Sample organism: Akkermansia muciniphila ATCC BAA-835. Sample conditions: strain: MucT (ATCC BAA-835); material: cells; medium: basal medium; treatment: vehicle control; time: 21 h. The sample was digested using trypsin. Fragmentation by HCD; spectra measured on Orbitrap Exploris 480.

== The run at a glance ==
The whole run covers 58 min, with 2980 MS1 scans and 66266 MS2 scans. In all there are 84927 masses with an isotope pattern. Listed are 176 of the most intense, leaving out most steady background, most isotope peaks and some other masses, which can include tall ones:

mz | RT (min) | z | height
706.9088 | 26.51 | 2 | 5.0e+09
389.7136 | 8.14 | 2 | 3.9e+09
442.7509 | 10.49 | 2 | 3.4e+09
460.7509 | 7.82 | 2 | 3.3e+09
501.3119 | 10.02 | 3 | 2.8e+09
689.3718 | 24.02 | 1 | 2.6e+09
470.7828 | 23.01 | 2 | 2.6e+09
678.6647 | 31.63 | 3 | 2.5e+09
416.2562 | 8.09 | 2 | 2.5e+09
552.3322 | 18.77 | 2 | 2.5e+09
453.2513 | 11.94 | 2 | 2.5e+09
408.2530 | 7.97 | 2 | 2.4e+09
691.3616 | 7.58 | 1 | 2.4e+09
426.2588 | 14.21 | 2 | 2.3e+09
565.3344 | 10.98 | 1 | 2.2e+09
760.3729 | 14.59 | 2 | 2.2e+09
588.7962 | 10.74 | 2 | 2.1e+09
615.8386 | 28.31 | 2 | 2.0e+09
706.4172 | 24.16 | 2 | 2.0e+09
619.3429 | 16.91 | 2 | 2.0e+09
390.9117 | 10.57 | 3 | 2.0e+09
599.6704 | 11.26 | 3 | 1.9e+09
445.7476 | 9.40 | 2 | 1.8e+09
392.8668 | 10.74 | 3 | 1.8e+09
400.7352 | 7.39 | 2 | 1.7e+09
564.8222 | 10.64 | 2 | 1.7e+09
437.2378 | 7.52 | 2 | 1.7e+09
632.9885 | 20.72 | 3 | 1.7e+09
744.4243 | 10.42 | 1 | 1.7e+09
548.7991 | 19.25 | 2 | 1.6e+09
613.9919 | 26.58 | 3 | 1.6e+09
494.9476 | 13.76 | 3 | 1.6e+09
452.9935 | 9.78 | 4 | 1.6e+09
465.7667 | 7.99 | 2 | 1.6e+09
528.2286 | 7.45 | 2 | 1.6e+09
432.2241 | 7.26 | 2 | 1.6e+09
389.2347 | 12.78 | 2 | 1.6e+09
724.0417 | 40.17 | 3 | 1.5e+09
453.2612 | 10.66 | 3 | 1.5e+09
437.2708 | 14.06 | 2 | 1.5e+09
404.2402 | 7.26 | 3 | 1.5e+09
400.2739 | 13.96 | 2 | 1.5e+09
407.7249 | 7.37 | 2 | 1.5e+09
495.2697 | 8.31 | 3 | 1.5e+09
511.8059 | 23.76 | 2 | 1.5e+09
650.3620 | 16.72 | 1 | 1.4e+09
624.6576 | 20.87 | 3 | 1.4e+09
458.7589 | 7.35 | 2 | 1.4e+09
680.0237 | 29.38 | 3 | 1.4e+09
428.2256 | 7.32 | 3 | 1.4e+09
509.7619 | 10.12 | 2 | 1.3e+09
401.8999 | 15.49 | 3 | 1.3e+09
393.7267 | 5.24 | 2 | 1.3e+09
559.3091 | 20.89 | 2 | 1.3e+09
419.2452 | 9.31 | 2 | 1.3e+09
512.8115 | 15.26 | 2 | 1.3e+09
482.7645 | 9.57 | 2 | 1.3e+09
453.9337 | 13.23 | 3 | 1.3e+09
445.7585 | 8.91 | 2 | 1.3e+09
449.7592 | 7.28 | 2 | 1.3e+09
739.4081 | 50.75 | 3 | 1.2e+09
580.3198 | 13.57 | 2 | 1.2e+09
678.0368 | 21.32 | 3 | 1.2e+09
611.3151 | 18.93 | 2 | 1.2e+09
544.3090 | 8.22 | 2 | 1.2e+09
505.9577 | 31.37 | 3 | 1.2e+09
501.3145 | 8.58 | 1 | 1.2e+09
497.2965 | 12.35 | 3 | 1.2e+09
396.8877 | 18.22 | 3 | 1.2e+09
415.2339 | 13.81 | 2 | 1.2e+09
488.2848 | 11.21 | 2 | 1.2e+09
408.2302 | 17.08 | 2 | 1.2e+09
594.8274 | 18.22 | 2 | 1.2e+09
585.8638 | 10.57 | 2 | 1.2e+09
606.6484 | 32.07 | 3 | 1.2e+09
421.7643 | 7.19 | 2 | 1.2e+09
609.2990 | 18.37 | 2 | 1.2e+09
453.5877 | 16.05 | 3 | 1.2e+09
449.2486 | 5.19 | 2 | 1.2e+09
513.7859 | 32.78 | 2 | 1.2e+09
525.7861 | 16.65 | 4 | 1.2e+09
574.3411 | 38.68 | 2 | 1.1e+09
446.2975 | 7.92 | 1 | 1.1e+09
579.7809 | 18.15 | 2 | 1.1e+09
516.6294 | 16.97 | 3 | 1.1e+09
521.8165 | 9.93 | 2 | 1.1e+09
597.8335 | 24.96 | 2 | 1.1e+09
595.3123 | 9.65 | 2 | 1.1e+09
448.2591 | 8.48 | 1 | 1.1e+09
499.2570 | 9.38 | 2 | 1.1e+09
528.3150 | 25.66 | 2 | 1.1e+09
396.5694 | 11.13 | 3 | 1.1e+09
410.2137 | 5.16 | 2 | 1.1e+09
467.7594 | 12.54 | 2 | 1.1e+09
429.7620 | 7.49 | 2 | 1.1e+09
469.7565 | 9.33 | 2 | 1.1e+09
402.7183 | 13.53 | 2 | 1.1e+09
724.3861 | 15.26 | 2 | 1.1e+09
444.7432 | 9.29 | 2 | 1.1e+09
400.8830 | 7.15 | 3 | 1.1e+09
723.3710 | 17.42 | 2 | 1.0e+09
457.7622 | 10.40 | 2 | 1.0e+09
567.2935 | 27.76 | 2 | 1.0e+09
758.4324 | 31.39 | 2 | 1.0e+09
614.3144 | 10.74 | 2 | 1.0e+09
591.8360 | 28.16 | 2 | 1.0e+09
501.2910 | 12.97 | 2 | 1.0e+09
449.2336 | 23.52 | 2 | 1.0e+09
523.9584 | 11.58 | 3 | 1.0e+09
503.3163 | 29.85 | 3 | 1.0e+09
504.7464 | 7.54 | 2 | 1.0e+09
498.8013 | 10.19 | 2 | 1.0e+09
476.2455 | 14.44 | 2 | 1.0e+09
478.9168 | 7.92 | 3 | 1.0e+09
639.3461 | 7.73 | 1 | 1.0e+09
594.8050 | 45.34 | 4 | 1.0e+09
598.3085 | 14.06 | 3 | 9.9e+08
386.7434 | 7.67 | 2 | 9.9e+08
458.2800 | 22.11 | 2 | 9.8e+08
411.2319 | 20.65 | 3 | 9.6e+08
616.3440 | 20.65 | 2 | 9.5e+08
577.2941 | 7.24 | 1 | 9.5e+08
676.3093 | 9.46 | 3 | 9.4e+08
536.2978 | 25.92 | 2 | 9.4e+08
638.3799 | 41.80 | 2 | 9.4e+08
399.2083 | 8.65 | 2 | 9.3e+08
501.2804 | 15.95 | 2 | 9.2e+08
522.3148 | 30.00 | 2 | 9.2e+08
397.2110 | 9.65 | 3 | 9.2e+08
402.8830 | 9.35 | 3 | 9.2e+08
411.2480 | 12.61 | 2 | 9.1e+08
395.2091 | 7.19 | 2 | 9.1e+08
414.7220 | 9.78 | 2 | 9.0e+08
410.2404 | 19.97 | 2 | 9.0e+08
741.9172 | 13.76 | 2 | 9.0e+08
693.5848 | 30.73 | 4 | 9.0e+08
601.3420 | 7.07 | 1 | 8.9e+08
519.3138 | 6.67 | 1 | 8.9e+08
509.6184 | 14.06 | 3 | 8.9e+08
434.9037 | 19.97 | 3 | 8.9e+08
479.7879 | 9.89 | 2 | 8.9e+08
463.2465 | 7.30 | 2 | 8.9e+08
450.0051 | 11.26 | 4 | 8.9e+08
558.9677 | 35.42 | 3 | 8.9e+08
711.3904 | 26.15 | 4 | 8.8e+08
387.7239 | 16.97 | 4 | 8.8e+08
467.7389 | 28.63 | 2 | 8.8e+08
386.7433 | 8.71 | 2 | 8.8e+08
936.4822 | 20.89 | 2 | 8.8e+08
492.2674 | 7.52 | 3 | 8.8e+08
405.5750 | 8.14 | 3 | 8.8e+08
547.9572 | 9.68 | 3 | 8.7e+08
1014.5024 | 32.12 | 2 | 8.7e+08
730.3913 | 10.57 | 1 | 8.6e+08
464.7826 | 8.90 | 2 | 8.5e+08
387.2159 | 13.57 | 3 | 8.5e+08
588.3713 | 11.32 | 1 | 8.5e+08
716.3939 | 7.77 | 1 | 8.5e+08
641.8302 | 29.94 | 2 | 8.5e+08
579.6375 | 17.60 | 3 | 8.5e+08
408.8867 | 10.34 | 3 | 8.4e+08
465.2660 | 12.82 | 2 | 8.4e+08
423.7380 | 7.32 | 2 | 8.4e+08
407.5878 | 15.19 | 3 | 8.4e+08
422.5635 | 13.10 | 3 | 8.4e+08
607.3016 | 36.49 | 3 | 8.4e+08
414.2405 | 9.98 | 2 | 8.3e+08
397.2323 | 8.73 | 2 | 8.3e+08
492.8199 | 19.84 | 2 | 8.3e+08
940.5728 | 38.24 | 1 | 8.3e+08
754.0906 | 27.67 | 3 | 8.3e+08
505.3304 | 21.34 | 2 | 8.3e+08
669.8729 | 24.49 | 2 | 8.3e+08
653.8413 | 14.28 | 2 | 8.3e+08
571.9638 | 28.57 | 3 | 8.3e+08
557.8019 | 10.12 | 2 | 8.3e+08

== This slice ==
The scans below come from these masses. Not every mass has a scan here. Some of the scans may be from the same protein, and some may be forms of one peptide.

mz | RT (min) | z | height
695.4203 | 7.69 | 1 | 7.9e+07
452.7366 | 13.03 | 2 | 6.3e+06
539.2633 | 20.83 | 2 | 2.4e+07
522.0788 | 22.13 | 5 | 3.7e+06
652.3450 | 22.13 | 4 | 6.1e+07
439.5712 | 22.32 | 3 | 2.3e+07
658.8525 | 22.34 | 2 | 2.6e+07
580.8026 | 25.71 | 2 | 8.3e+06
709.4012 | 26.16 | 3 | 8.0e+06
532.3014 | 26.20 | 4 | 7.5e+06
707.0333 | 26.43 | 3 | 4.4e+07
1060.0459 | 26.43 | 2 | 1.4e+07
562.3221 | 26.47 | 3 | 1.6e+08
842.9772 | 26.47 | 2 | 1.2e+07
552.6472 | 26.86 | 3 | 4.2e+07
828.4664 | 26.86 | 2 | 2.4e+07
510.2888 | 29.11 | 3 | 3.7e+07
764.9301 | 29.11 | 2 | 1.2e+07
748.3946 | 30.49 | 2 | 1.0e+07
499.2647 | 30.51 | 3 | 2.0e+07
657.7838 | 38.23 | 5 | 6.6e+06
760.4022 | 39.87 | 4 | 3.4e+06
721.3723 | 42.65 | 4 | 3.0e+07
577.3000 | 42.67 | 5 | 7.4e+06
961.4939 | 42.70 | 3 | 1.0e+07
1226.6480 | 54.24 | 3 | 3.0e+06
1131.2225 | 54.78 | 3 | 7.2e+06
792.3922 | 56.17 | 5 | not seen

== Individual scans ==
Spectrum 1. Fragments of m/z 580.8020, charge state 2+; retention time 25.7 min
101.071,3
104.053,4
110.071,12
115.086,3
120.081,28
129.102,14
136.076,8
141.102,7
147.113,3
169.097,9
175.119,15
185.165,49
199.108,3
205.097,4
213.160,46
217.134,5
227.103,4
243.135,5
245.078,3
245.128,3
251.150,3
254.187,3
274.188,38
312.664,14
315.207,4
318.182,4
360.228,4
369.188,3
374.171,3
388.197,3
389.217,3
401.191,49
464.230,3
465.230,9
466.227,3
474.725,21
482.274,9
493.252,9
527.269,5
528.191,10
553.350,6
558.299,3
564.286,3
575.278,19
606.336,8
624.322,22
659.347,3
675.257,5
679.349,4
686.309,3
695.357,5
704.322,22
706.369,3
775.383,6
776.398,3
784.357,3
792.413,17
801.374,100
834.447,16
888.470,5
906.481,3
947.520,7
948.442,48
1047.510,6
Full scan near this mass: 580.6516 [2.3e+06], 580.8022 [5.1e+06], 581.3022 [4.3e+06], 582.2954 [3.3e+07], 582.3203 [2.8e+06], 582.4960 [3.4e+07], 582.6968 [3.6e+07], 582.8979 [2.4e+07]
What each peak is:
m/z 120.081: F immonium
m/z 175.119: y1
m/z 185.165: a2
m/z 199.108: int PE-28
m/z 213.160: b2
m/z 217.134: int FP-28
m/z 227.103: int PE
m/z 245.078: int ED
m/z 245.128: int FP
m/z 274.188: y2
m/z 360.228: b3
m/z 374.171: int FPE
m/z 389.217: y3
m/z 401.191: y7^2
m/z 474.725: y8^2
m/z 528.191: int PEGED
m/z 575.278: y5
m/z 686.309: y6-18
m/z 704.322: y6
m/z 801.374: y7
m/z 948.442: y8
m/z 1047.510: y9
What it could be:
  IVFPEGEDVR (confidence 99%)
Source protein: Phosphate acetyltransferase (Amuc_1428, B2UKX7)

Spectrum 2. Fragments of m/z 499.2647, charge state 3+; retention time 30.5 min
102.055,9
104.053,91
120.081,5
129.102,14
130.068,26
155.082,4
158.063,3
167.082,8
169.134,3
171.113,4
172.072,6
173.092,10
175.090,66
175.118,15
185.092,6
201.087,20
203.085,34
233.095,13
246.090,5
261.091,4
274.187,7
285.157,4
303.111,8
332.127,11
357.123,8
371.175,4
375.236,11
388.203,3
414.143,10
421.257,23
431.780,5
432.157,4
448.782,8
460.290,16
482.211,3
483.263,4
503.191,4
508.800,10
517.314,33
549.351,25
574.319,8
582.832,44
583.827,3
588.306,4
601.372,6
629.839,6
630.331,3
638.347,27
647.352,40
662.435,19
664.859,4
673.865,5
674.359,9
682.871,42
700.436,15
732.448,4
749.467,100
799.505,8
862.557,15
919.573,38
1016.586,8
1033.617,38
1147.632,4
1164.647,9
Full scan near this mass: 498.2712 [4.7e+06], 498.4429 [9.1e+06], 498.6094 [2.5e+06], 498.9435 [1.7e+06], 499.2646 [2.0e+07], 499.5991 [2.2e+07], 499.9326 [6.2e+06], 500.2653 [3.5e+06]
What each peak is:
m/z 102.055: E immonium
m/z 104.053: M immonium
m/z 120.081: F immonium
m/z 171.113: int GI
m/z 172.072: int NG
m/z 173.092: int AE-28
m/z 175.090: a2
m/z 175.118: y1
m/z 201.087: int AE
m/z 203.085: b2
m/z 233.095: int EM-28
m/z 246.090: int MN
m/z 261.091: int EM
m/z 274.187: y2
m/z 285.157: int NGI
m/z 303.111: int MNG
m/z 332.127: b3
m/z 375.236: y6^2
m/z 421.257: y3
m/z 431.780: y7^2
m/z 432.157: int EMNG
m/z 460.290: y8^2
m/z 508.800: y9-17^2
m/z 517.314: y9^2
m/z 549.351: y4
m/z 574.319: y10-17^2
m/z 582.832: y10^2
m/z 638.347: y11-18^2
m/z 647.352: y11^2
m/z 662.435: y5
m/z 673.865: y12-18^2
m/z 674.359: y12-17^2
m/z 682.871: y12^2
m/z 732.448: y6-17
m/z 749.467: y6
m/z 862.557: y7
m/z 919.573: y8
m/z 1016.586: y9-17
m/z 1033.617: y9
m/z 1147.632: y10-17
m/z 1164.647: y10
What it could be:
  MAEMNGISLKFVR (confidence 99%)
Source protein: Phosphate acetyltransferase (Amuc_1428, B2UKX7)

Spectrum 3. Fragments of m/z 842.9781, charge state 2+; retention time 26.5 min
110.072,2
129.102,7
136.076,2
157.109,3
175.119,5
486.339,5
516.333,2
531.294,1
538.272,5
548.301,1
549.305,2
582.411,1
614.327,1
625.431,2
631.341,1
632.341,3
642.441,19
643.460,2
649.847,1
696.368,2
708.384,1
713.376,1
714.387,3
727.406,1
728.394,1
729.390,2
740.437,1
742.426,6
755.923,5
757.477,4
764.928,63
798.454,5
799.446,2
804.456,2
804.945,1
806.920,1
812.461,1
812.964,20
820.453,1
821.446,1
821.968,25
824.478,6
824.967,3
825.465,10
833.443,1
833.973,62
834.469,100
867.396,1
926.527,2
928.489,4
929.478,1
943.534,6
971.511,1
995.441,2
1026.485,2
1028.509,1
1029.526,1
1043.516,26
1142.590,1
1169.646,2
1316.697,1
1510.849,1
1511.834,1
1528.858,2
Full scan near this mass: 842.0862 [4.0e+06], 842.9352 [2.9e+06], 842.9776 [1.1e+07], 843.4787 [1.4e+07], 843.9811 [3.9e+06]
What each peak is:
m/z 157.109: y1-18
m/z 175.119: y1
m/z 516.333: b4
m/z 642.441: y5
m/z 649.847: b11^2
m/z 708.384: y12^2
m/z 740.437: y6-17
m/z 742.426: b6
m/z 755.923: b13^2
m/z 757.477: y6
m/z 764.928: y13^2
m/z 799.446: b7
m/z 833.973: precursor-18^2
m/z 834.469: precursor-17^2
m/z 928.489: b8
m/z 943.534: y8
m/z 1026.485: b9-17
m/z 1043.516: b9
m/z 1142.590: b10
m/z 1316.697: y11
m/z 1510.849: b13
m/z 1511.834: y13-17
m/z 1528.858: y13
What it could be:
  RIVFPEGEDVRVLR (confidence 99%)
Source protein: Phosphate acetyltransferase (Amuc_1428, B2UKX7)

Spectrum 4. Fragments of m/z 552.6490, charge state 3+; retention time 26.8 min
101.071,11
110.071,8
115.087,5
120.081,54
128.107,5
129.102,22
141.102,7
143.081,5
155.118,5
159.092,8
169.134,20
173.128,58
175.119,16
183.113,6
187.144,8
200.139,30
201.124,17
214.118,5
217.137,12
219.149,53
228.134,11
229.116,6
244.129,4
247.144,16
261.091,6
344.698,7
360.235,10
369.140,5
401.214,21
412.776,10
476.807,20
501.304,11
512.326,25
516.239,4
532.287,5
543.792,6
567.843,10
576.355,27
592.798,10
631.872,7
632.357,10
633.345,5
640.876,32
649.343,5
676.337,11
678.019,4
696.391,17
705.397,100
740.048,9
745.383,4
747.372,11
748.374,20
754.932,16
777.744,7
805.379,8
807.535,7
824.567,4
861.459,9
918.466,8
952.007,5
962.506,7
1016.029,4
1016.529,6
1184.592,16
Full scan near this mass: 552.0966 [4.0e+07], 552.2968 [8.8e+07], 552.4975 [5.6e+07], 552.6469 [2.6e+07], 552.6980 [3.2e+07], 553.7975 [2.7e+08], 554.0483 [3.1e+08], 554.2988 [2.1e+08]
What each peak is:
m/z 101.071: Q immonium
m/z 120.081: F immonium
m/z 175.119: y1
m/z 201.124: int VE-28
m/z 219.149: a2
m/z 229.116: int VE
m/z 247.144: b2
m/z 412.776: y7^2
m/z 476.807: y9^2
m/z 512.326: y10^2
m/z 567.843: y11-17^2
m/z 576.355: y11^2
m/z 631.872: y12-18^2
m/z 632.357: y12-17^2
m/z 640.876: y12^2
m/z 696.391: y13-18^2
m/z 705.397: y13^2
m/z 754.932: y14^2
What it could be:
  FVEEQAGAPILLGRR (confidence 99%)
Source protein: Phosphate acetyltransferase (Amuc_1428, B2UKX7)

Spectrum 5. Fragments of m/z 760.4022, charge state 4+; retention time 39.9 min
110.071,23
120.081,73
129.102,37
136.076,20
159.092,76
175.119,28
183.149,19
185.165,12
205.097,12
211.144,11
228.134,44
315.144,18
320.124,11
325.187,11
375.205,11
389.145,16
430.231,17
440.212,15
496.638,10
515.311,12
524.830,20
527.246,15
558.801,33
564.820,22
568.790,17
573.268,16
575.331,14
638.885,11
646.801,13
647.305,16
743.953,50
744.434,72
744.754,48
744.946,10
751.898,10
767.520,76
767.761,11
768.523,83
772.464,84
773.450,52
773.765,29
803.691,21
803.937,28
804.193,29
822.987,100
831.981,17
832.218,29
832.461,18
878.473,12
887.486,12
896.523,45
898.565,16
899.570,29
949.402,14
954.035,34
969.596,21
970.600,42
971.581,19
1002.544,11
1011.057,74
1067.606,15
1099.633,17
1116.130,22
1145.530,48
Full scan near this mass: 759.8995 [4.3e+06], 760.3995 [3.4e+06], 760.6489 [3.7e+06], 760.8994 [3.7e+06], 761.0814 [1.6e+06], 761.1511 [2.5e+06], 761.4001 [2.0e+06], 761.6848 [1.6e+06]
What each peak is:
m/z 110.071: H immonium
m/z 120.081: F immonium
m/z 159.092: W immonium
m/z 175.119: y1
m/z 325.187: int PLN
m/z 389.145: b3
m/z 440.212: int PLND
m/z 515.311: y13^3
m/z 524.830: y8^2
m/z 638.885: y10^2
m/z 743.953: y12^2
m/z 772.464: y13^2
m/z 822.987: y14^2
m/z 896.523: y15^2
m/z 954.035: y16^2
m/z 1002.544: y17-17^2
m/z 1011.057: y17^2
m/z 1067.606: y18^2
m/z 1116.130: y19^2
What it could be:
  SDWQGFSPLNDFTGPLLDNLKRHPKR (confidence 90%)
Source protein: Phosphate acetyltransferase (Amuc_1428, B2UKX7)

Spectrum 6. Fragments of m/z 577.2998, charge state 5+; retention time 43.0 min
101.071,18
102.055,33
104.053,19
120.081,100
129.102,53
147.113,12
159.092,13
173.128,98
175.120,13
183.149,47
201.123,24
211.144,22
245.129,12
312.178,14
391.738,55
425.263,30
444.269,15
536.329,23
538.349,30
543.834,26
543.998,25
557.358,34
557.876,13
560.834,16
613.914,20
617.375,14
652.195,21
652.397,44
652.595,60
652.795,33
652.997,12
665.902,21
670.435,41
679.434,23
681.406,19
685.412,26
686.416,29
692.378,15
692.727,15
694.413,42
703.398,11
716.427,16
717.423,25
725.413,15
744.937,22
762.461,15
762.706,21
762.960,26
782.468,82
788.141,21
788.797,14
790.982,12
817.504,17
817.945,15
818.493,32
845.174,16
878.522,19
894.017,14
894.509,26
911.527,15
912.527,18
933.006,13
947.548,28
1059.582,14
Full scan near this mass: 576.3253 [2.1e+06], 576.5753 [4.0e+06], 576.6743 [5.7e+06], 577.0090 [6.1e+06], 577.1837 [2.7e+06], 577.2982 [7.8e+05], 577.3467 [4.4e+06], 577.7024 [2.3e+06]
Compared with scan 5, the neutral mass is about 156.12 Da lighter. Shifted by that mass, divided by the ion's charge: scan 5's y10^2 to 560.834 (y9^2 here), y12^2 to 665.902 (y11^2 here), y13^2 to 694.413 (y12^2 here), y14^2 to 744.937 (y13^2 here), y17^2 to 933.006 (y16^2 here).
What each peak is:
m/z 101.071: Q immonium
m/z 120.081: F immonium
m/z 129.102: y1-18
m/z 147.113: y1
m/z 159.092: W immonium
m/z 444.269: y11^3
m/z 560.834: y9^2
m/z 617.375: y10^2
m/z 665.902: y11^2
m/z 685.412: y12-18^2
m/z 694.413: y12^2
m/z 744.937: y13^2
m/z 933.006: y16^2
What it could be:
  SDWQGFSPLNDFTGPLLDNLKRHPK (confidence 90%)
Source protein: Phosphate acetyltransferase (Amuc_1428, B2UKX7)
Probably mixed in: KMALILFEPFIIHR, 3+, precursor 576.68. Ions: y1 175.120, y2 312.178, y3 425.263, y4 538.349, b6 670.435, y6 782.468, b7 817.504

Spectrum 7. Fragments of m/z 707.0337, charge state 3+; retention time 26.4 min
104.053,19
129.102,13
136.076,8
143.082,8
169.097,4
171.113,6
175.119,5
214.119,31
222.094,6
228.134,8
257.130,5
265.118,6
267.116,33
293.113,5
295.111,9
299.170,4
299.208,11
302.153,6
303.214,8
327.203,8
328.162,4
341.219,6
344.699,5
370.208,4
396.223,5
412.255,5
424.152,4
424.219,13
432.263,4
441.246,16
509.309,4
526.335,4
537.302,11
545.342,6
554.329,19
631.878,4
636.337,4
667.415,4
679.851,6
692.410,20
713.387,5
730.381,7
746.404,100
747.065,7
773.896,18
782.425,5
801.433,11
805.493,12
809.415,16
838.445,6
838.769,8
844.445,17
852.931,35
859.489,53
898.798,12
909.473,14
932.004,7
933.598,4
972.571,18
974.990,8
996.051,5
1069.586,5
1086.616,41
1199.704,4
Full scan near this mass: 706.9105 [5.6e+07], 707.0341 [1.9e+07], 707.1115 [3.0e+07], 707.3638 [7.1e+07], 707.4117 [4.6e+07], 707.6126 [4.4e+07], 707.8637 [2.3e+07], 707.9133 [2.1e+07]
What each peak is:
m/z 104.053: M immonium
m/z 171.113: b2
m/z 175.119: y1
m/z 302.153: b3
m/z 432.263: y3
m/z 636.337: y12^2
m/z 679.851: y13^2
m/z 730.381: y14^2
m/z 773.896: y15^2
m/z 809.415: y16^2
m/z 852.931: y17^2
m/z 909.473: y18^2
m/z 974.990: y19^2
What it could be:
  VAMLSASTSGSVPELAADRTR (confidence 99%)
Source protein: Phosphate acetyltransferase (Amuc_1428, B2UKX7)
Probably mixed in: AAAINIIPTTTGAAK, 2+, precursor 706.91. Ions: b2 143.082, b3 214.119, b4 327.203, b5 441.246, b6 554.329, b7 667.415, y8 746.404, y9 859.489, y10 972.571, y11 1086.616, y12 1199.704

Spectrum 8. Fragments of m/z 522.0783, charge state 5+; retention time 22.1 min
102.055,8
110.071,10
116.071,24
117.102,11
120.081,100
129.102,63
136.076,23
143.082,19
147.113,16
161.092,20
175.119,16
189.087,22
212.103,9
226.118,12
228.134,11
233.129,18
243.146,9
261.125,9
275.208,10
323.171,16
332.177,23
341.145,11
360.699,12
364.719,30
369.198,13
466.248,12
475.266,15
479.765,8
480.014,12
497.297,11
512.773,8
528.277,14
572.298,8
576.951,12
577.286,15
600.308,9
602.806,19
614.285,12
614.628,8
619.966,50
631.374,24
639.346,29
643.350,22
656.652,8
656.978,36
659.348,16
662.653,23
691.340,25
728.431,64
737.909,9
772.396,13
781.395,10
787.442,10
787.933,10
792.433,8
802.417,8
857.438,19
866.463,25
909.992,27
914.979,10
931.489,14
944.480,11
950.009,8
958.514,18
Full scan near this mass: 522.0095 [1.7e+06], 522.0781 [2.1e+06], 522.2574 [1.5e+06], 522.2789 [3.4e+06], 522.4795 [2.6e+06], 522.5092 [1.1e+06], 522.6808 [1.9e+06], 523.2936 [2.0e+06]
What each peak is:
m/z 102.055: E immonium
m/z 120.081: F immonium
m/z 129.102: y1-18
m/z 136.076: Y immonium
m/z 147.113: y1
m/z 161.092: a2
m/z 189.087: b2
m/z 212.103: int PN
m/z 233.129: int PY-28
m/z 243.146: int NK
m/z 261.125: int PY
m/z 275.208: y2
m/z 341.145: int PNE
m/z 364.719: y6^2
m/z 528.277: b5
m/z 631.374: y5
m/z 639.346: y17^3
m/z 691.340: b6
m/z 728.431: y6
m/z 737.909: y12^2
m/z 787.442: y13^2
m/z 857.438: b16-18^2
m/z 866.463: y15^2
m/z 909.992: y16^2
m/z 950.009: y17-17^2
m/z 958.514: y17^2
What it could be:
  STNKPYPSGTVLRDTNFPNEIKK (confidence 99%)
Source protein: Uncharacterized protein (Amuc_0338, B2UMX1)

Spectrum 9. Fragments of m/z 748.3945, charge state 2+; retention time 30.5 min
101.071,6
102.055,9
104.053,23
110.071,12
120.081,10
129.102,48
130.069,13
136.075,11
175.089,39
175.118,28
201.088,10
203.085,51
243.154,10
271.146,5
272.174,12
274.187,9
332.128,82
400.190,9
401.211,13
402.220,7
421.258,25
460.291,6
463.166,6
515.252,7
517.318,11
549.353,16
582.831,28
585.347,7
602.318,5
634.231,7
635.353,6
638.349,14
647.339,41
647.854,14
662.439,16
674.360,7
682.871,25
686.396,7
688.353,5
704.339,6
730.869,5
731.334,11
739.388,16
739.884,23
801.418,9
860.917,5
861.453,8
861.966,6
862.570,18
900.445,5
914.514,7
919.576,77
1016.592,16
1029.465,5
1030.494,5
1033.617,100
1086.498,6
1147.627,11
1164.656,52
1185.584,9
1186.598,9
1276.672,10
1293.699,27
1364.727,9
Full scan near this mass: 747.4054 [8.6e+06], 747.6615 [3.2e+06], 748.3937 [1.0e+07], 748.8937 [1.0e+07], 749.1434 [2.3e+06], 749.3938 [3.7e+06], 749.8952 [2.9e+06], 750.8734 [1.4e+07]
The same neutral mass as scan 2, at another charge and at about the same time. Recurring here: scan 2's y5, y8, y8^2, y9, y9^2, y10, y10^2 and y12^2.
What each peak is:
m/z 102.055: E immonium
m/z 104.053: M immonium
m/z 120.081: F immonium
m/z 175.089: a2
m/z 175.118: y1
m/z 201.088: int AE
m/z 203.085: b2
m/z 274.187: y2
m/z 332.128: b3
m/z 421.258: y3
m/z 460.291: y8^2
m/z 463.166: b4
m/z 517.318: y9^2
m/z 549.353: y4
m/z 582.831: y10^2
m/z 634.231: b6
m/z 638.349: y11-18^2
m/z 662.439: y5
m/z 674.360: y12-17^2
m/z 682.871: y12^2
m/z 739.388: precursor-18^2
m/z 739.884: precursor-17^2
m/z 919.576: y8
m/z 1016.592: y9-17
m/z 1033.617: y9
m/z 1147.627: y10-17
m/z 1164.656: y10
m/z 1276.672: y11-17
m/z 1293.699: y11
m/z 1364.727: y12
What it could be:
  MAEMNGISLKFVR (confidence 99%)
Source protein: Phosphate acetyltransferase (Amuc_1428, B2UKX7)

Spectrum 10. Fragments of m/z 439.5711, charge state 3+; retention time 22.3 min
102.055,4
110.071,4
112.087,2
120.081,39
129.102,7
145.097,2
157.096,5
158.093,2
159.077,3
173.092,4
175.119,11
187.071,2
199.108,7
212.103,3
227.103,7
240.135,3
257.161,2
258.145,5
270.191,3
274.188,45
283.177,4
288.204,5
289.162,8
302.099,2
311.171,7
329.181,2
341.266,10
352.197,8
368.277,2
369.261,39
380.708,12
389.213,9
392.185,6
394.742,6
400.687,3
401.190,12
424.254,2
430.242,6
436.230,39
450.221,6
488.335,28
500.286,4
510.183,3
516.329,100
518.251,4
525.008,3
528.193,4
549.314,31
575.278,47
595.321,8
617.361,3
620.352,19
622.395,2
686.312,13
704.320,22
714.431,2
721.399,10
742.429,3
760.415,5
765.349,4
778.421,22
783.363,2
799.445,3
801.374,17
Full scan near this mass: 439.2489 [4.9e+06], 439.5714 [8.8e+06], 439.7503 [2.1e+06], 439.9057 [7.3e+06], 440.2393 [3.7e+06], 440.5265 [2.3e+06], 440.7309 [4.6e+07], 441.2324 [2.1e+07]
Relative to scan 1, this peptide measures about 156.10 Da heavier. Recurring here: that scan's y1, y2, y3, y5, y6, y7 and y7^2. Moved by the same mass: that scan's b2 to 369.261 (b3 here), b3 to 516.329 (b4 here).
What each peak is:
m/z 102.055: E immonium
m/z 112.087: R-17 immonium
m/z 120.081: F immonium
m/z 158.093: y1-17
m/z 159.077: int EG-28
m/z 175.119: y1
m/z 187.071: int EG
m/z 199.108: int PE-28
m/z 227.103: int PE
m/z 257.161: y2-17
m/z 270.191: b2
m/z 274.188: y2
m/z 302.099: int GED
m/z 341.266: a3
m/z 369.261: b3
m/z 389.213: y3
m/z 392.185: y7-18^2
m/z 401.190: y7^2
m/z 488.335: a4
m/z 516.329: b4
m/z 518.251: y4
m/z 528.193: int PEGED
m/z 575.278: y5
m/z 686.312: y6-18
m/z 704.320: y6
m/z 714.431: a6
m/z 742.429: b6
m/z 783.363: y7-18
m/z 799.445: b7
m/z 801.374: y7
What it could be:
  RIVFPEGEDVR (confidence 99%)
Source protein: Phosphate acetyltransferase (Amuc_1428, B2UKX7)

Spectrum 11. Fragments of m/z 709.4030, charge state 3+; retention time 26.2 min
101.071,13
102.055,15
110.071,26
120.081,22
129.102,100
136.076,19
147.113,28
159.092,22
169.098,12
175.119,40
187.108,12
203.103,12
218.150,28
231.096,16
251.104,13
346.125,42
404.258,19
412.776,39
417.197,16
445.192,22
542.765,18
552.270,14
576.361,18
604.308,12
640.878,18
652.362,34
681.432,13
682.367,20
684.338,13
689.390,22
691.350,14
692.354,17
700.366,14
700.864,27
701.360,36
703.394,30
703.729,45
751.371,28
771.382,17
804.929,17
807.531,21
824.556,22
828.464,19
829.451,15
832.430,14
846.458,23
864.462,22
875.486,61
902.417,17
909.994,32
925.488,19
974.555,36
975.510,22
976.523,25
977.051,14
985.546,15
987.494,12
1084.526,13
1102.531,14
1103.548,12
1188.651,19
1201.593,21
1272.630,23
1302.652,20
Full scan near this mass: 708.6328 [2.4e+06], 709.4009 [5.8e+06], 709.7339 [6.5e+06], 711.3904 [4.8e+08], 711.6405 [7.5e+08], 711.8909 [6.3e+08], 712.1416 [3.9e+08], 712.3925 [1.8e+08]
Against scan 4, the neutral mass is about 470.26 Da heavier. The peaks in common include that scan's y1, y7^2, y11^2 and y12^2.
What each peak is:
m/z 101.071: Q immonium
m/z 102.055: E immonium
m/z 120.081: F immonium
m/z 169.098: b2-18
m/z 175.119: y1
m/z 187.108: b2
m/z 404.258: y7-17^2
m/z 412.776: y7^2
m/z 552.270: b9^2
m/z 576.361: y11^2
m/z 640.878: y12^2
m/z 691.350: b13-18^2
m/z 700.366: b6-17
m/z 703.394: precursor-18^3
m/z 703.729: precursor-17^3
m/z 804.929: b15-17^2
m/z 807.531: y7-17
m/z 824.556: y7
m/z 828.464: y15^2
m/z 846.458: b7
m/z 976.523: b18^2
m/z 1103.548: b9
m/z 1302.652: b12
What it could be:
  VSQRFVEEQAGAPILLGRR (confidence 90%)
Source protein: Phosphate acetyltransferase (Amuc_1428, B2UKX7)
Probably mixed in: TEDVVSVGDVVTAK, 2+, precursor 709.87. Ions: y1 147.113, y2 218.150, b2 231.096, b3 346.125, b4 445.192, y9 875.486, b9 902.417, y10 974.555, y12 1188.651, b12 1201.593, b13 1272.630

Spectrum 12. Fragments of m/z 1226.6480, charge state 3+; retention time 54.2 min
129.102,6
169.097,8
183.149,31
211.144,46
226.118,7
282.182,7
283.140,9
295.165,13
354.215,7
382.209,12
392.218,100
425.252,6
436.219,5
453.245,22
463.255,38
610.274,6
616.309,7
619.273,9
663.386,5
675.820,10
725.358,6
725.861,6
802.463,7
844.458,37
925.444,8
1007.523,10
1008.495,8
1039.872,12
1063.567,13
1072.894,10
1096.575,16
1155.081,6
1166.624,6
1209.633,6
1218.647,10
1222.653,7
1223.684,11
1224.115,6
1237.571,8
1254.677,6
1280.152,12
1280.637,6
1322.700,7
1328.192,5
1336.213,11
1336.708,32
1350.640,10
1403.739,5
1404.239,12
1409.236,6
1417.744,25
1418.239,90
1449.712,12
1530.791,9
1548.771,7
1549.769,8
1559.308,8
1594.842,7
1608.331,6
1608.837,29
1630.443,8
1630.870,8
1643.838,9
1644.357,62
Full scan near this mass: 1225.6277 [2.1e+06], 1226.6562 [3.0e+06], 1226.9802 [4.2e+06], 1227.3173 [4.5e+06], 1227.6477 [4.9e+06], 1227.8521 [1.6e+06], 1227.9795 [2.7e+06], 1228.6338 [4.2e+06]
What each peak is:
m/z 282.182: int APL
m/z 283.140: int PQG
m/z 295.165: y2
m/z 382.209: int PQGV
m/z 392.218: y3
m/z 453.245: int PQGVA
m/z 463.255: y4
m/z 610.274: b11-18^2
m/z 619.273: b11^2
m/z 675.820: b12^2
m/z 725.358: b13^2
m/z 725.861: b13^2 iso1
m/z 844.458: y8
m/z 1007.523: y9
m/z 1008.495: b19-17^2
m/z 1237.571: b11
m/z 1336.213: b24^2
m/z 1336.708: b24^2 iso1
m/z 1350.640: b12
m/z 1409.236: b25-17^2
m/z 1417.744: b25^2
m/z 1449.712: b13
m/z 1548.771: b14
m/z 1549.769: b14 iso1
m/z 1608.331: b29^2
m/z 1643.838: b30^2
What it could be:
  LTDEDRMFGTALVVGNEAIKFHLLYPQGVAPLY (confidence 90%)
Source protein: Phosphate acetyltransferase (Amuc_1428, B2UKX7)

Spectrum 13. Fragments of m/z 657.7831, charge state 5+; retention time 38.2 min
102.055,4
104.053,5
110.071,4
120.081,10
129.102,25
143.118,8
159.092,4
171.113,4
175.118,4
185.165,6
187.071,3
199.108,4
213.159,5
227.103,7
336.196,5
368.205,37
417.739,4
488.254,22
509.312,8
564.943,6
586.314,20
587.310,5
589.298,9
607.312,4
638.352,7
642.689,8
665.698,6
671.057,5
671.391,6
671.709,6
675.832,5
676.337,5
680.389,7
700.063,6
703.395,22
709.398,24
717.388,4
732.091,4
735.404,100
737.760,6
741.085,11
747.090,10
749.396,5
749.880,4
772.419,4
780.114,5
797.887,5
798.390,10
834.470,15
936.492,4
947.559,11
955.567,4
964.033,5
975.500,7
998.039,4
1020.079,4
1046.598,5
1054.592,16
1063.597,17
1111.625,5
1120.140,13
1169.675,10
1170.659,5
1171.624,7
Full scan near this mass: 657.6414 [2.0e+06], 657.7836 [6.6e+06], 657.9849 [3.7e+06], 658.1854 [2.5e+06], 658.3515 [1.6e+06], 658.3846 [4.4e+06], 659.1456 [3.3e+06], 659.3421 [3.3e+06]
What each peak is:
m/z 102.055: E immonium
m/z 120.081: F immonium
m/z 129.102: y1-18
m/z 143.118: a2
m/z 171.113: b2
m/z 185.165: int IV-28
m/z 199.108: int PT
m/z 213.159: int IV
m/z 227.103: int PE
m/z 368.205: y6^2
m/z 417.739: y7^2
m/z 488.254: b8^2
m/z 509.312: y4
m/z 586.314: b10^2
m/z 589.298: int PEFSK
m/z 638.352: y5
m/z 642.689: b17^3
m/z 680.389: b18^3
m/z 709.398: b19^3
m/z 717.388: y6-18
m/z 735.404: y6
m/z 747.090: b20^3
m/z 780.114: b21^3
m/z 834.470: y7
m/z 947.559: y8
m/z 975.500: b8
m/z 1020.079: b18^2
m/z 1054.592: b19-18^2
m/z 1063.597: b19^2
m/z 1111.625: b20-17^2
m/z 1120.140: b20^2
m/z 1169.675: b21^2
m/z 1171.624: b10
What it could be:
  AVNKYRQDPVPTKPLFAISIVLVPEFSKK (confidence 90%)
Source protein: Phosphate acetyltransferase (Amuc_1428, B2UKX7)

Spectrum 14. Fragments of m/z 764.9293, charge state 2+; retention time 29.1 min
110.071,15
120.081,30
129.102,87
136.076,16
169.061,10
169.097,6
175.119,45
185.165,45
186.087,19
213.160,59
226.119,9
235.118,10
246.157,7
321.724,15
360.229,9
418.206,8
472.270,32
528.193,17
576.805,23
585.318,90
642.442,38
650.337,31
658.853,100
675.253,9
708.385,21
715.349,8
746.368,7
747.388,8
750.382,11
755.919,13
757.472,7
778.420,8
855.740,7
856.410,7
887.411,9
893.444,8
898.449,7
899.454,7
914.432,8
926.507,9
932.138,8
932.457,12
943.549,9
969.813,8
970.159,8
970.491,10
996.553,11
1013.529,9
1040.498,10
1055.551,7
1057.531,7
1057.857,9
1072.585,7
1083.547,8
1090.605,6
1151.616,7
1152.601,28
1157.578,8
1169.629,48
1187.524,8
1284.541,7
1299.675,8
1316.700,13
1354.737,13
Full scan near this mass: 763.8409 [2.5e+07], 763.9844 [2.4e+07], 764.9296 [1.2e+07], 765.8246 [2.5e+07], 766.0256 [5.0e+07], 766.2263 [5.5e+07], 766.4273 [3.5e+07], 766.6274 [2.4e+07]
Against scan 3, this peptide measures about 156.10 Da lighter. Shared peaks include that scan's y1, y5, y6, y11 and y12^2. Moved by the same mass: scan 3's b4 to 360.229 (b3 here), b9 to 887.411 (b8 here), b13 to 1354.737 (b12 here).
What each peak is:
m/z 120.081: F immonium
m/z 175.119: y1
m/z 185.165: a2
m/z 213.160: b2
m/z 360.229: b3
m/z 472.270: y8^2
m/z 528.193: int PEGED
m/z 576.805: y10-17^2
m/z 585.318: y10^2
m/z 642.442: y5
m/z 650.337: y11-17^2
m/z 658.853: y11^2
m/z 708.385: y12^2
m/z 755.919: precursor-18^2
m/z 757.472: y6
m/z 887.411: b8
m/z 926.507: y8-17
m/z 1055.551: y9-17
m/z 1072.585: y9
m/z 1151.616: y10-18
m/z 1152.601: y10-17
m/z 1169.629: y10
m/z 1299.675: y11-17
m/z 1316.700: y11
m/z 1354.737: b12
What it could be:
  IVFPEGEDVRVLR (confidence 99%)
Source protein: Phosphate acetyltransferase (Amuc_1428, B2UKX7)

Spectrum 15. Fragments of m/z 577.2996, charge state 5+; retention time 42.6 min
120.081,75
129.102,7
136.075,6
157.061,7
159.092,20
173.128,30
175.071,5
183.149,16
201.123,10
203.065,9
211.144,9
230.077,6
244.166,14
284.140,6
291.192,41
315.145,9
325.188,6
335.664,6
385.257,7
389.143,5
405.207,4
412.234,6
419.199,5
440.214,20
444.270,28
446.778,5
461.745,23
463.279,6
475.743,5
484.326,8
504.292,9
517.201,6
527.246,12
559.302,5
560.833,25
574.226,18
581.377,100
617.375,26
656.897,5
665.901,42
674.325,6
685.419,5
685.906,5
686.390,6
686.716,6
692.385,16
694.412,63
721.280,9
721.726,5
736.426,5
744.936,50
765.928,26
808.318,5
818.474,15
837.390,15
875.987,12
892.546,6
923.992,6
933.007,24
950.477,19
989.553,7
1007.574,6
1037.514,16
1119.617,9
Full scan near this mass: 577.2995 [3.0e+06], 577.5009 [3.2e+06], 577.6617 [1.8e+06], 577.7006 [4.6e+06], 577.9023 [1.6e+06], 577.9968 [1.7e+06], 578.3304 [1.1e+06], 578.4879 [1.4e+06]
The same precursor as scan 6 and at about the same time. The peaks in common include scan 6's y9^2, y10^2, y11^2, y11^3, y12^2, y13^2 and y16^2.
What each peak is:
m/z 120.081: F immonium
m/z 129.102: y1-18
m/z 159.092: W immonium
m/z 175.071: a2
m/z 183.149: int PL-28
m/z 203.065: b2
m/z 211.144: int PL
m/z 230.077: int ND
m/z 244.166: y2
m/z 315.145: int WQ
m/z 325.188: int PLN
m/z 389.143: b3
m/z 440.214: int PLND
m/z 444.270: y11^3
m/z 446.778: y7^2
m/z 463.279: y12^3
m/z 504.292: y8^2
m/z 517.201: b4
m/z 560.833: y9^2
m/z 574.226: b5
m/z 617.375: y10^2
m/z 656.897: y11-18^2
m/z 665.901: y11^2
m/z 685.906: y12-17^2
m/z 692.385: y18^3
m/z 694.412: y12^2
m/z 736.426: y13-17^2
m/z 744.936: y13^2
m/z 808.318: b7
m/z 818.474: y14^2
m/z 875.987: y15^2
m/z 892.546: y7
m/z 923.992: y16-18^2
m/z 933.007: y16^2
m/z 989.553: y17^2
m/z 1007.574: y8
What it could be:
  SDWQGFSPLNDFTGPLLDNLKRHPK (confidence 99%)
Source protein: Phosphate acetyltransferase (Amuc_1428, B2UKX7)
Probably mixed in: SLPWKFDYLPVIPR, 3+, precursor 577.66. Ions: b2 201.123, y3 385.257, y4 484.326, y5 581.377, b8 1037.514, y9 1119.617

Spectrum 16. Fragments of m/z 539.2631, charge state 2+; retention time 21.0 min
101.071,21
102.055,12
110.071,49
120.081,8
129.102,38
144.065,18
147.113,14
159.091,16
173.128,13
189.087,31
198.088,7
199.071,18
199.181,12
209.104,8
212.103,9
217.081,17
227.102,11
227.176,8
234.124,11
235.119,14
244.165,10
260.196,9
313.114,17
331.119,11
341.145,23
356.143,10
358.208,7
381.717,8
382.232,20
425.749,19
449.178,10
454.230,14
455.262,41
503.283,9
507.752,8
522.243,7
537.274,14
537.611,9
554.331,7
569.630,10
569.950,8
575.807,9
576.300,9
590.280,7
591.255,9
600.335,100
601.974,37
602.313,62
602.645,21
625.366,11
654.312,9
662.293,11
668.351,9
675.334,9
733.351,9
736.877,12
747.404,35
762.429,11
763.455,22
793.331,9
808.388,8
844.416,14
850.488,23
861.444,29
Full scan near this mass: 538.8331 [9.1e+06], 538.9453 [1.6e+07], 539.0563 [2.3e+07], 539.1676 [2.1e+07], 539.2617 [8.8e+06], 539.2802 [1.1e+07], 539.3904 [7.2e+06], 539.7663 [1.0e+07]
What each peak is:
m/z 102.055: E immonium
m/z 120.081: F immonium
m/z 129.102: y1-18
m/z 147.113: y1
m/z 189.087: a2
m/z 199.071: b2-18
m/z 217.081: b2
m/z 260.196: y2
m/z 313.114: b3-18
m/z 341.145: int PNE
m/z 454.230: int PNEI
m/z 503.283: y4
m/z 600.335: y5
m/z 747.404: y6
m/z 844.416: y7-17
m/z 861.444: y7
What it could be:
  DTNFPNEIK (confidence 99%)
Source protein: Uncharacterized protein (Amuc_0338, B2UMX1)

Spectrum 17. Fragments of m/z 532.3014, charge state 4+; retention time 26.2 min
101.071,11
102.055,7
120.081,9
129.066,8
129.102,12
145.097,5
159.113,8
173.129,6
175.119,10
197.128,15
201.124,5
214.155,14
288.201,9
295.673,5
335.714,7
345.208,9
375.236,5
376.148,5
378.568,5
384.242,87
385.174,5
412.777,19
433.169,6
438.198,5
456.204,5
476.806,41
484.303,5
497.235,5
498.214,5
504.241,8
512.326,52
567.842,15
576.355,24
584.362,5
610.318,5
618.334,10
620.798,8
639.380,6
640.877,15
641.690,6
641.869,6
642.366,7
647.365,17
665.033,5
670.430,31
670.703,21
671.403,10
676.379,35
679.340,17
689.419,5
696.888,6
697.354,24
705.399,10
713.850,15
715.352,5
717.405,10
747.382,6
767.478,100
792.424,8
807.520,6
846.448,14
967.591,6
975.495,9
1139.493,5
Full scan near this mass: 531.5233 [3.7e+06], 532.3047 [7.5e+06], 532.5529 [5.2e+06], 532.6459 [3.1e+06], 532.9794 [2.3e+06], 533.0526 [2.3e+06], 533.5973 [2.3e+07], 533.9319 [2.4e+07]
The same neutral mass as scan 11, in a different charge state and at about the same time. Shared peaks include that scan's b7, y1, y7^2, y11^2 and y12^2.
What each peak is:
m/z 101.071: Q immonium
m/z 102.055: E immonium
m/z 120.081: F immonium
m/z 159.113: a2
m/z 175.119: y1
m/z 412.777: y7^2
m/z 476.806: y9^2
m/z 484.303: y4-17
m/z 512.326: y10^2
m/z 567.842: y11-17^2
m/z 576.355: y11^2
m/z 618.334: b5
m/z 640.877: y12^2
m/z 647.365: y17^3
m/z 676.379: y18^3
m/z 696.888: y13-17^2
m/z 705.399: y13^2
m/z 717.405: b6
m/z 807.520: y7-17
m/z 846.448: b7
m/z 975.495: b8
What it could be:
  VSQRFVEEQAGAPILLGRR (confidence 99%)
Source protein: Phosphate acetyltransferase (Amuc_1428, B2UKX7)

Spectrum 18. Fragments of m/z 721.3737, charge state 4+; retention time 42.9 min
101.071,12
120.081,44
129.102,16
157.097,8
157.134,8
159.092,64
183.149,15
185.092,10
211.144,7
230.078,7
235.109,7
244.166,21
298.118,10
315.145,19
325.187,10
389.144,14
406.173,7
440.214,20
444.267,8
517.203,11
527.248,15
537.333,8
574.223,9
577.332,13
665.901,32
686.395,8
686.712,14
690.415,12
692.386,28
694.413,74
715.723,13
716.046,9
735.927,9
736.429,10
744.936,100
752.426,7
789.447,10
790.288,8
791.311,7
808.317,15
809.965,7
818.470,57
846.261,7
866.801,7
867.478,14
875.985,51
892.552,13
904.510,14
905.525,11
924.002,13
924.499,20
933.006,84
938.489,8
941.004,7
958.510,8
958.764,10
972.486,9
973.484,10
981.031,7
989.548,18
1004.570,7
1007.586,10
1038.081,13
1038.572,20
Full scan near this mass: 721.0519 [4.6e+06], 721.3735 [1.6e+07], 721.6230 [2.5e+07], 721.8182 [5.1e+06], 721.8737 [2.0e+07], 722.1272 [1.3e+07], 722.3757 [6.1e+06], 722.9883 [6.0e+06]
The same neutral mass as scan 6, in a different charge state and at about the same time. The peaks in common include that scan's y11^2, y11^3, y12^2, y13^2 and y16^2.
What each peak is:
m/z 101.071: Q immonium
m/z 120.081: F immonium
m/z 129.102: y1-18
m/z 157.097: int SP-28
m/z 159.092: W immonium
m/z 183.149: int PL-28
m/z 185.092: int SP
m/z 211.144: int PL
m/z 230.078: int ND
m/z 235.109: int FS
m/z 244.166: y2
m/z 315.145: int WQ
m/z 325.187: int PLN
m/z 389.144: b3
m/z 440.214: int PLND
m/z 444.267: y11^3
m/z 517.203: b4
m/z 537.333: y4
m/z 574.223: b5
m/z 665.901: y11^2
m/z 692.386: y18^3
m/z 694.413: y12^2
m/z 735.927: y13-18^2
m/z 736.429: y13-17^2
m/z 744.936: y13^2
m/z 791.311: b7-17
m/z 808.317: b7
m/z 809.965: y14-17^2
m/z 818.470: y14^2
m/z 867.478: y15-17^2
m/z 875.985: y15^2
m/z 892.552: y7
m/z 924.002: y16-18^2
m/z 924.499: y16-17^2
m/z 933.006: y16^2
m/z 981.031: y17-17^2
m/z 989.548: y17^2
m/z 1007.586: y8
m/z 1038.081: y18^2
What it could be:
  SDWQGFSPLNDFTGPLLDNLKRHPK (confidence 99%)
Source protein: Phosphate acetyltransferase (Amuc_1428, B2UKX7)

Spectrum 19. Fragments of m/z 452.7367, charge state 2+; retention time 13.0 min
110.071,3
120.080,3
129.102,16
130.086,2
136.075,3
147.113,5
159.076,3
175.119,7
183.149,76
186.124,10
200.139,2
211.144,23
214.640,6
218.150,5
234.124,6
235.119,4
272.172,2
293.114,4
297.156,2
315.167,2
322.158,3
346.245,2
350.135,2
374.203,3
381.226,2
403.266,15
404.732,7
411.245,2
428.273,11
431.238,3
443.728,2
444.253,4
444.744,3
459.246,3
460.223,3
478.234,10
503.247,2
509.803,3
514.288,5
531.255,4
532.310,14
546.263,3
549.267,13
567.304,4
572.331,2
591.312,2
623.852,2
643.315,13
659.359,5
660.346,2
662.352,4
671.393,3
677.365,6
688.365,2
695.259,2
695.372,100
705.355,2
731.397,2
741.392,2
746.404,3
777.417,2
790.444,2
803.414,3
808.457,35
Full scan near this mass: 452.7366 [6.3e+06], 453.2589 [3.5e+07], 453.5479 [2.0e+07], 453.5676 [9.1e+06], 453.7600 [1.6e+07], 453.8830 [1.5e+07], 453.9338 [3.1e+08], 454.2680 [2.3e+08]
What each peak is:
m/z 110.071: H immonium
m/z 120.080: F immonium
m/z 159.076: b2
m/z 443.728: precursor-18^2
m/z 459.246: y3
m/z 572.331: y4
m/z 659.359: y5
m/z 803.414: y7
What it could be:
  TGSSLFRH (confidence 90%)
Source protein: Conserved hypothetical integral membrane protein (Amuc_1968, B2UNR5)

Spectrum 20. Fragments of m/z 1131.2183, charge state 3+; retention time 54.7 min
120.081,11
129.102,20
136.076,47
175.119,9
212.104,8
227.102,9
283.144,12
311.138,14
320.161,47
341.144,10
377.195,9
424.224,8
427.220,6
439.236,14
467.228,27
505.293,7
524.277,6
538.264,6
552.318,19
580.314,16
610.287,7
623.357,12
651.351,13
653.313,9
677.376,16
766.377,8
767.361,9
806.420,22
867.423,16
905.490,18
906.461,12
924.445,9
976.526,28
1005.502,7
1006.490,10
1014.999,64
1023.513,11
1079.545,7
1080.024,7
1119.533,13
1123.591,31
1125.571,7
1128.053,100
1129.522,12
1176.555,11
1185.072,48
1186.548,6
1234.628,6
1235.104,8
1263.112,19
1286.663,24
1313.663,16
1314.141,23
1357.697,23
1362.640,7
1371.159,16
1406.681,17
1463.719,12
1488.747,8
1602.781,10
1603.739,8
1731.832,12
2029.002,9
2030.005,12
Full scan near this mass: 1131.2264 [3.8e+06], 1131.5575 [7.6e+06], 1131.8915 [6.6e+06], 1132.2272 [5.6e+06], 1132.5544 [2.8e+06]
What each peak is:
m/z 120.081: F immonium
m/z 129.102: a2
m/z 136.076: Y immonium
m/z 175.119: y1
m/z 212.104: int NP
m/z 227.102: int PE
m/z 283.144: int YF-28
m/z 311.138: int YF
m/z 320.161: b3
m/z 341.144: int NPE
m/z 377.195: y3
m/z 424.224: int YFL
m/z 427.220: int EPTV
m/z 439.236: a4
m/z 467.228: b4
m/z 505.293: y4
m/z 552.318: a5
m/z 580.314: b5
m/z 623.357: a6
m/z 651.351: b6
m/z 653.313: int PEPTVE
m/z 677.376: y6
m/z 766.377: b7
m/z 806.420: y7
m/z 867.423: b8
m/z 905.490: y8
m/z 924.445: b9
m/z 976.526: y9
m/z 1005.502: b10-18
m/z 1006.490: y18-17^2
m/z 1014.999: y18^2
m/z 1023.513: b10
m/z 1119.533: b11-18
m/z 1123.591: y10
m/z 1128.053: y20^2
m/z 1176.555: y21-17^2
m/z 1185.072: y21^2
m/z 1234.628: b12
m/z 1263.112: y23^2
m/z 1286.663: y11
m/z 1357.697: y12
m/z 1362.640: y25-17^2
m/z 1371.159: y25^2
m/z 1406.681: y26^2
m/z 1488.747: y13
m/z 1602.781: y14
m/z 1731.832: y15
m/z 2029.002: y18
m/z 2030.005: y18 iso1
What it could be:
  GVYFLADTGVNPEPTVENMAYFAVETAKMAR (confidence 99%)
Source protein: Phosphate acetyltransferase (Amuc_1428, B2UKX7)

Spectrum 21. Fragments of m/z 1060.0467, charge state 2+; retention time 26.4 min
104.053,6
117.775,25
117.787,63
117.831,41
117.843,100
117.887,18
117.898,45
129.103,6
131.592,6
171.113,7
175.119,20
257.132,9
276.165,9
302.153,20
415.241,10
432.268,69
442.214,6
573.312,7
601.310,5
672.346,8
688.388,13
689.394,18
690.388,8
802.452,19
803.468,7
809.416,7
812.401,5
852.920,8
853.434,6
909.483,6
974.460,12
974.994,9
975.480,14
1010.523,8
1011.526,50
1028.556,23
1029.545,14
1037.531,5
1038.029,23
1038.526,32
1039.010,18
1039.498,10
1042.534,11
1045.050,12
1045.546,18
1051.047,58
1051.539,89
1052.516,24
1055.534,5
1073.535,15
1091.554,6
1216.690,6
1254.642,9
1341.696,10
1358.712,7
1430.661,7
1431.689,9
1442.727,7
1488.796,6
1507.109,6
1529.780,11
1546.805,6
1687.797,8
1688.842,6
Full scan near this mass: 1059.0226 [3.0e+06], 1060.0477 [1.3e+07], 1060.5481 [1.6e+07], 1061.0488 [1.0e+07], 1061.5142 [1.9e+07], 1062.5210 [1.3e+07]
Same neutral mass as scan 7, in a different charge state and at about the same time. Shared peaks include that scan's b2, b3, y1, y3, y16^2, y17^2, y18^2 and y19^2.
What each peak is:
m/z 104.053: M immonium
m/z 171.113: b2
m/z 175.119: y1
m/z 276.165: y2
m/z 302.153: b3
m/z 415.241: b4
m/z 432.268: y3
m/z 573.312: b6
m/z 601.310: y5-17
m/z 672.346: y6-17
m/z 802.452: y7
m/z 809.416: y16^2
m/z 852.920: y17^2
m/z 909.483: y18^2
m/z 974.460: b11-18
m/z 974.994: y19^2
m/z 1010.523: y20^2
m/z 1011.526: y9-17
m/z 1028.556: y9
m/z 1051.047: precursor-18^2
m/z 1051.539: precursor-17^2
m/z 1073.535: b12-18
m/z 1091.554: b12
m/z 1254.642: y12-17
m/z 1341.696: y13-17
m/z 1358.712: y13
m/z 1442.727: y14-17
m/z 1529.780: y15-17
m/z 1546.805: y15
m/z 1687.797: b18
What it could be:
  VAMLSASTSGSVPELAADRTR (confidence 99%)
Source protein: Phosphate acetyltransferase (Amuc_1428, B2UKX7)

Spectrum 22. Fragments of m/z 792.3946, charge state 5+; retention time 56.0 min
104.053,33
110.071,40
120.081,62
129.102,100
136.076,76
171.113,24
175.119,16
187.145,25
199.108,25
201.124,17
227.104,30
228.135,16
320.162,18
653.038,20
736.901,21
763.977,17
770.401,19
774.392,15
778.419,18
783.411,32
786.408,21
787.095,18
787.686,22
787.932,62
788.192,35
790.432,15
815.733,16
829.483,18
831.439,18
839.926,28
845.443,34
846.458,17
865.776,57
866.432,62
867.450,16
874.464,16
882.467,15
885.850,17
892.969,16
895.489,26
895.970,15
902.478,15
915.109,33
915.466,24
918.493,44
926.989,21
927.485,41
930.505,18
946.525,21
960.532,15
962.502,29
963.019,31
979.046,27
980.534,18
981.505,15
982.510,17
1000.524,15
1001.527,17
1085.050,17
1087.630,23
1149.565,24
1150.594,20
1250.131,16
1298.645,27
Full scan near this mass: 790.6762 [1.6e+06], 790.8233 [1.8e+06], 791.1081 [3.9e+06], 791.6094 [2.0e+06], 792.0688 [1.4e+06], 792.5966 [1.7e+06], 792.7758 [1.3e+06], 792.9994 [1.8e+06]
What each peak is:
m/z 104.053: M immonium
m/z 110.071: H immonium
m/z 120.081: F immonium
m/z 129.102: a2
m/z 136.076: Y immonium
m/z 320.162: b3
m/z 845.443: y15^2
m/z 865.776: y23^3
m/z 926.989: y16^2
m/z 927.485: y16^2 iso1
m/z 962.502: y17^2
m/z 1085.050: y19^2
m/z 1149.565: y20^2
What it could be:
  GVYFLADTGVNPEPTVENMAYFAVETAKMARHMLGK (confidence 60%)
  something unlisted (confidence 40%)
Source protein: Phosphate acetyltransferase (Amuc_1428, B2UKX7), if the peptide is right

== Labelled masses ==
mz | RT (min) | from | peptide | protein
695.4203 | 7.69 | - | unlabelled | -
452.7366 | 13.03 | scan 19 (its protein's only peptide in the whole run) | TGSSLFRH | Conserved hypothetical integral membrane protein (B2UNR5) (rests on one peptide)
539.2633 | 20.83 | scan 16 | DTNFPNEIK | Uncharacterized protein (B2UMX1)
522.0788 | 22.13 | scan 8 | STNKPYPSGTVLRDTNFPNEIKK | Uncharacterized protein (B2UMX1)
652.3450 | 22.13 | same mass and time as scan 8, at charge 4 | STNKPYPSGTVLRDTNFPNEIKK | Uncharacterized protein (B2UMX1)
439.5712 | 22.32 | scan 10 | RIVFPEGEDVR | Phosphate acetyltransferase (B2UKX7)
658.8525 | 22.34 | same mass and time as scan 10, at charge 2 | RIVFPEGEDVR | Phosphate acetyltransferase (B2UKX7)
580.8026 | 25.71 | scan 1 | IVFPEGEDVR | Phosphate acetyltransferase (B2UKX7)
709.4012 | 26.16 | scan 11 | VSQRFVEEQAGAPILLGRR | Phosphate acetyltransferase (B2UKX7)
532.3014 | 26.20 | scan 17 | VSQRFVEEQAGAPILLGRR | Phosphate acetyltransferase (B2UKX7)
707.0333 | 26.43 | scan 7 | VAMLSASTSGSVPELAADRTR | Phosphate acetyltransferase (B2UKX7)
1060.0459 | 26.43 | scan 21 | VAMLSASTSGSVPELAADRTR | Phosphate acetyltransferase (B2UKX7)
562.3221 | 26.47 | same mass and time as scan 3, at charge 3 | RIVFPEGEDVRVLR | Phosphate acetyltransferase (B2UKX7)
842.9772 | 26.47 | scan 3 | RIVFPEGEDVRVLR | Phosphate acetyltransferase (B2UKX7)
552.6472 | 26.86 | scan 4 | FVEEQAGAPILLGRR | Phosphate acetyltransferase (B2UKX7)
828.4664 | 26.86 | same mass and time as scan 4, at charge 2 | FVEEQAGAPILLGRR | Phosphate acetyltransferase (B2UKX7)
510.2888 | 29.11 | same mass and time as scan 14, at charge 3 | IVFPEGEDVRVLR | Phosphate acetyltransferase (B2UKX7)
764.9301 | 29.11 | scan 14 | IVFPEGEDVRVLR | Phosphate acetyltransferase (B2UKX7)
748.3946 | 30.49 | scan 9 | MAEMNGISLKFVR | Phosphate acetyltransferase (B2UKX7)
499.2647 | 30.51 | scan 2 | MAEMNGISLKFVR | Phosphate acetyltransferase (B2UKX7)
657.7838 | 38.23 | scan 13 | AVNKYRQDPVPTKPLFAISIVLVPEFSKK | Phosphate acetyltransferase (B2UKX7)
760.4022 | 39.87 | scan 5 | SDWQGFSPLNDFTGPLLDNLKRHPKR | Phosphate acetyltransferase (B2UKX7)
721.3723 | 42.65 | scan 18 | SDWQGFSPLNDFTGPLLDNLKRHPK | Phosphate acetyltransferase (B2UKX7)
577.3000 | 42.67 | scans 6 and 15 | SDWQGFSPLNDFTGPLLDNLKRHPK | Phosphate acetyltransferase (B2UKX7)
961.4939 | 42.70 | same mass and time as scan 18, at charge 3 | SDWQGFSPLNDFTGPLLDNLKRHPK | Phosphate acetyltransferase (B2UKX7)
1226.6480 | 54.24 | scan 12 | LTDEDRMFGTALVVGNEAIKFHLLYPQGVAPLY | Phosphate acetyltransferase (B2UKX7)
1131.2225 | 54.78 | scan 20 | GVYFLADTGVNPEPTVENMAYFAVETAKMAR | Phosphate acetyltransferase (B2UKX7)
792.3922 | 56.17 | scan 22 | GVYFLADTGVNPEPTVENMAYFAVETAKMARHMLGK (uncertain) | Phosphate acetyltransferase (B2UKX7), if the peptide is right

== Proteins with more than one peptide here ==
- Scans 1, 2, 3, 4, 5, 6, 7, 9, 10, 11, 12, 13, 14, 15, 17, 18, 20 and 21: 13 peptides of Phosphate acetyltransferase (Amuc_1428, B2UKX7). These scans cover residues 2-59, 65-77, 146-174, 179-209, 218-238 and 331-363 of its 363 residues. Scan 22 may belong here too.
- Scans 8 and 16: 2 peptides of Uncharacterized protein (Amuc_0338, B2UMX1). These scans cover residues 172-194 of its 198 residues.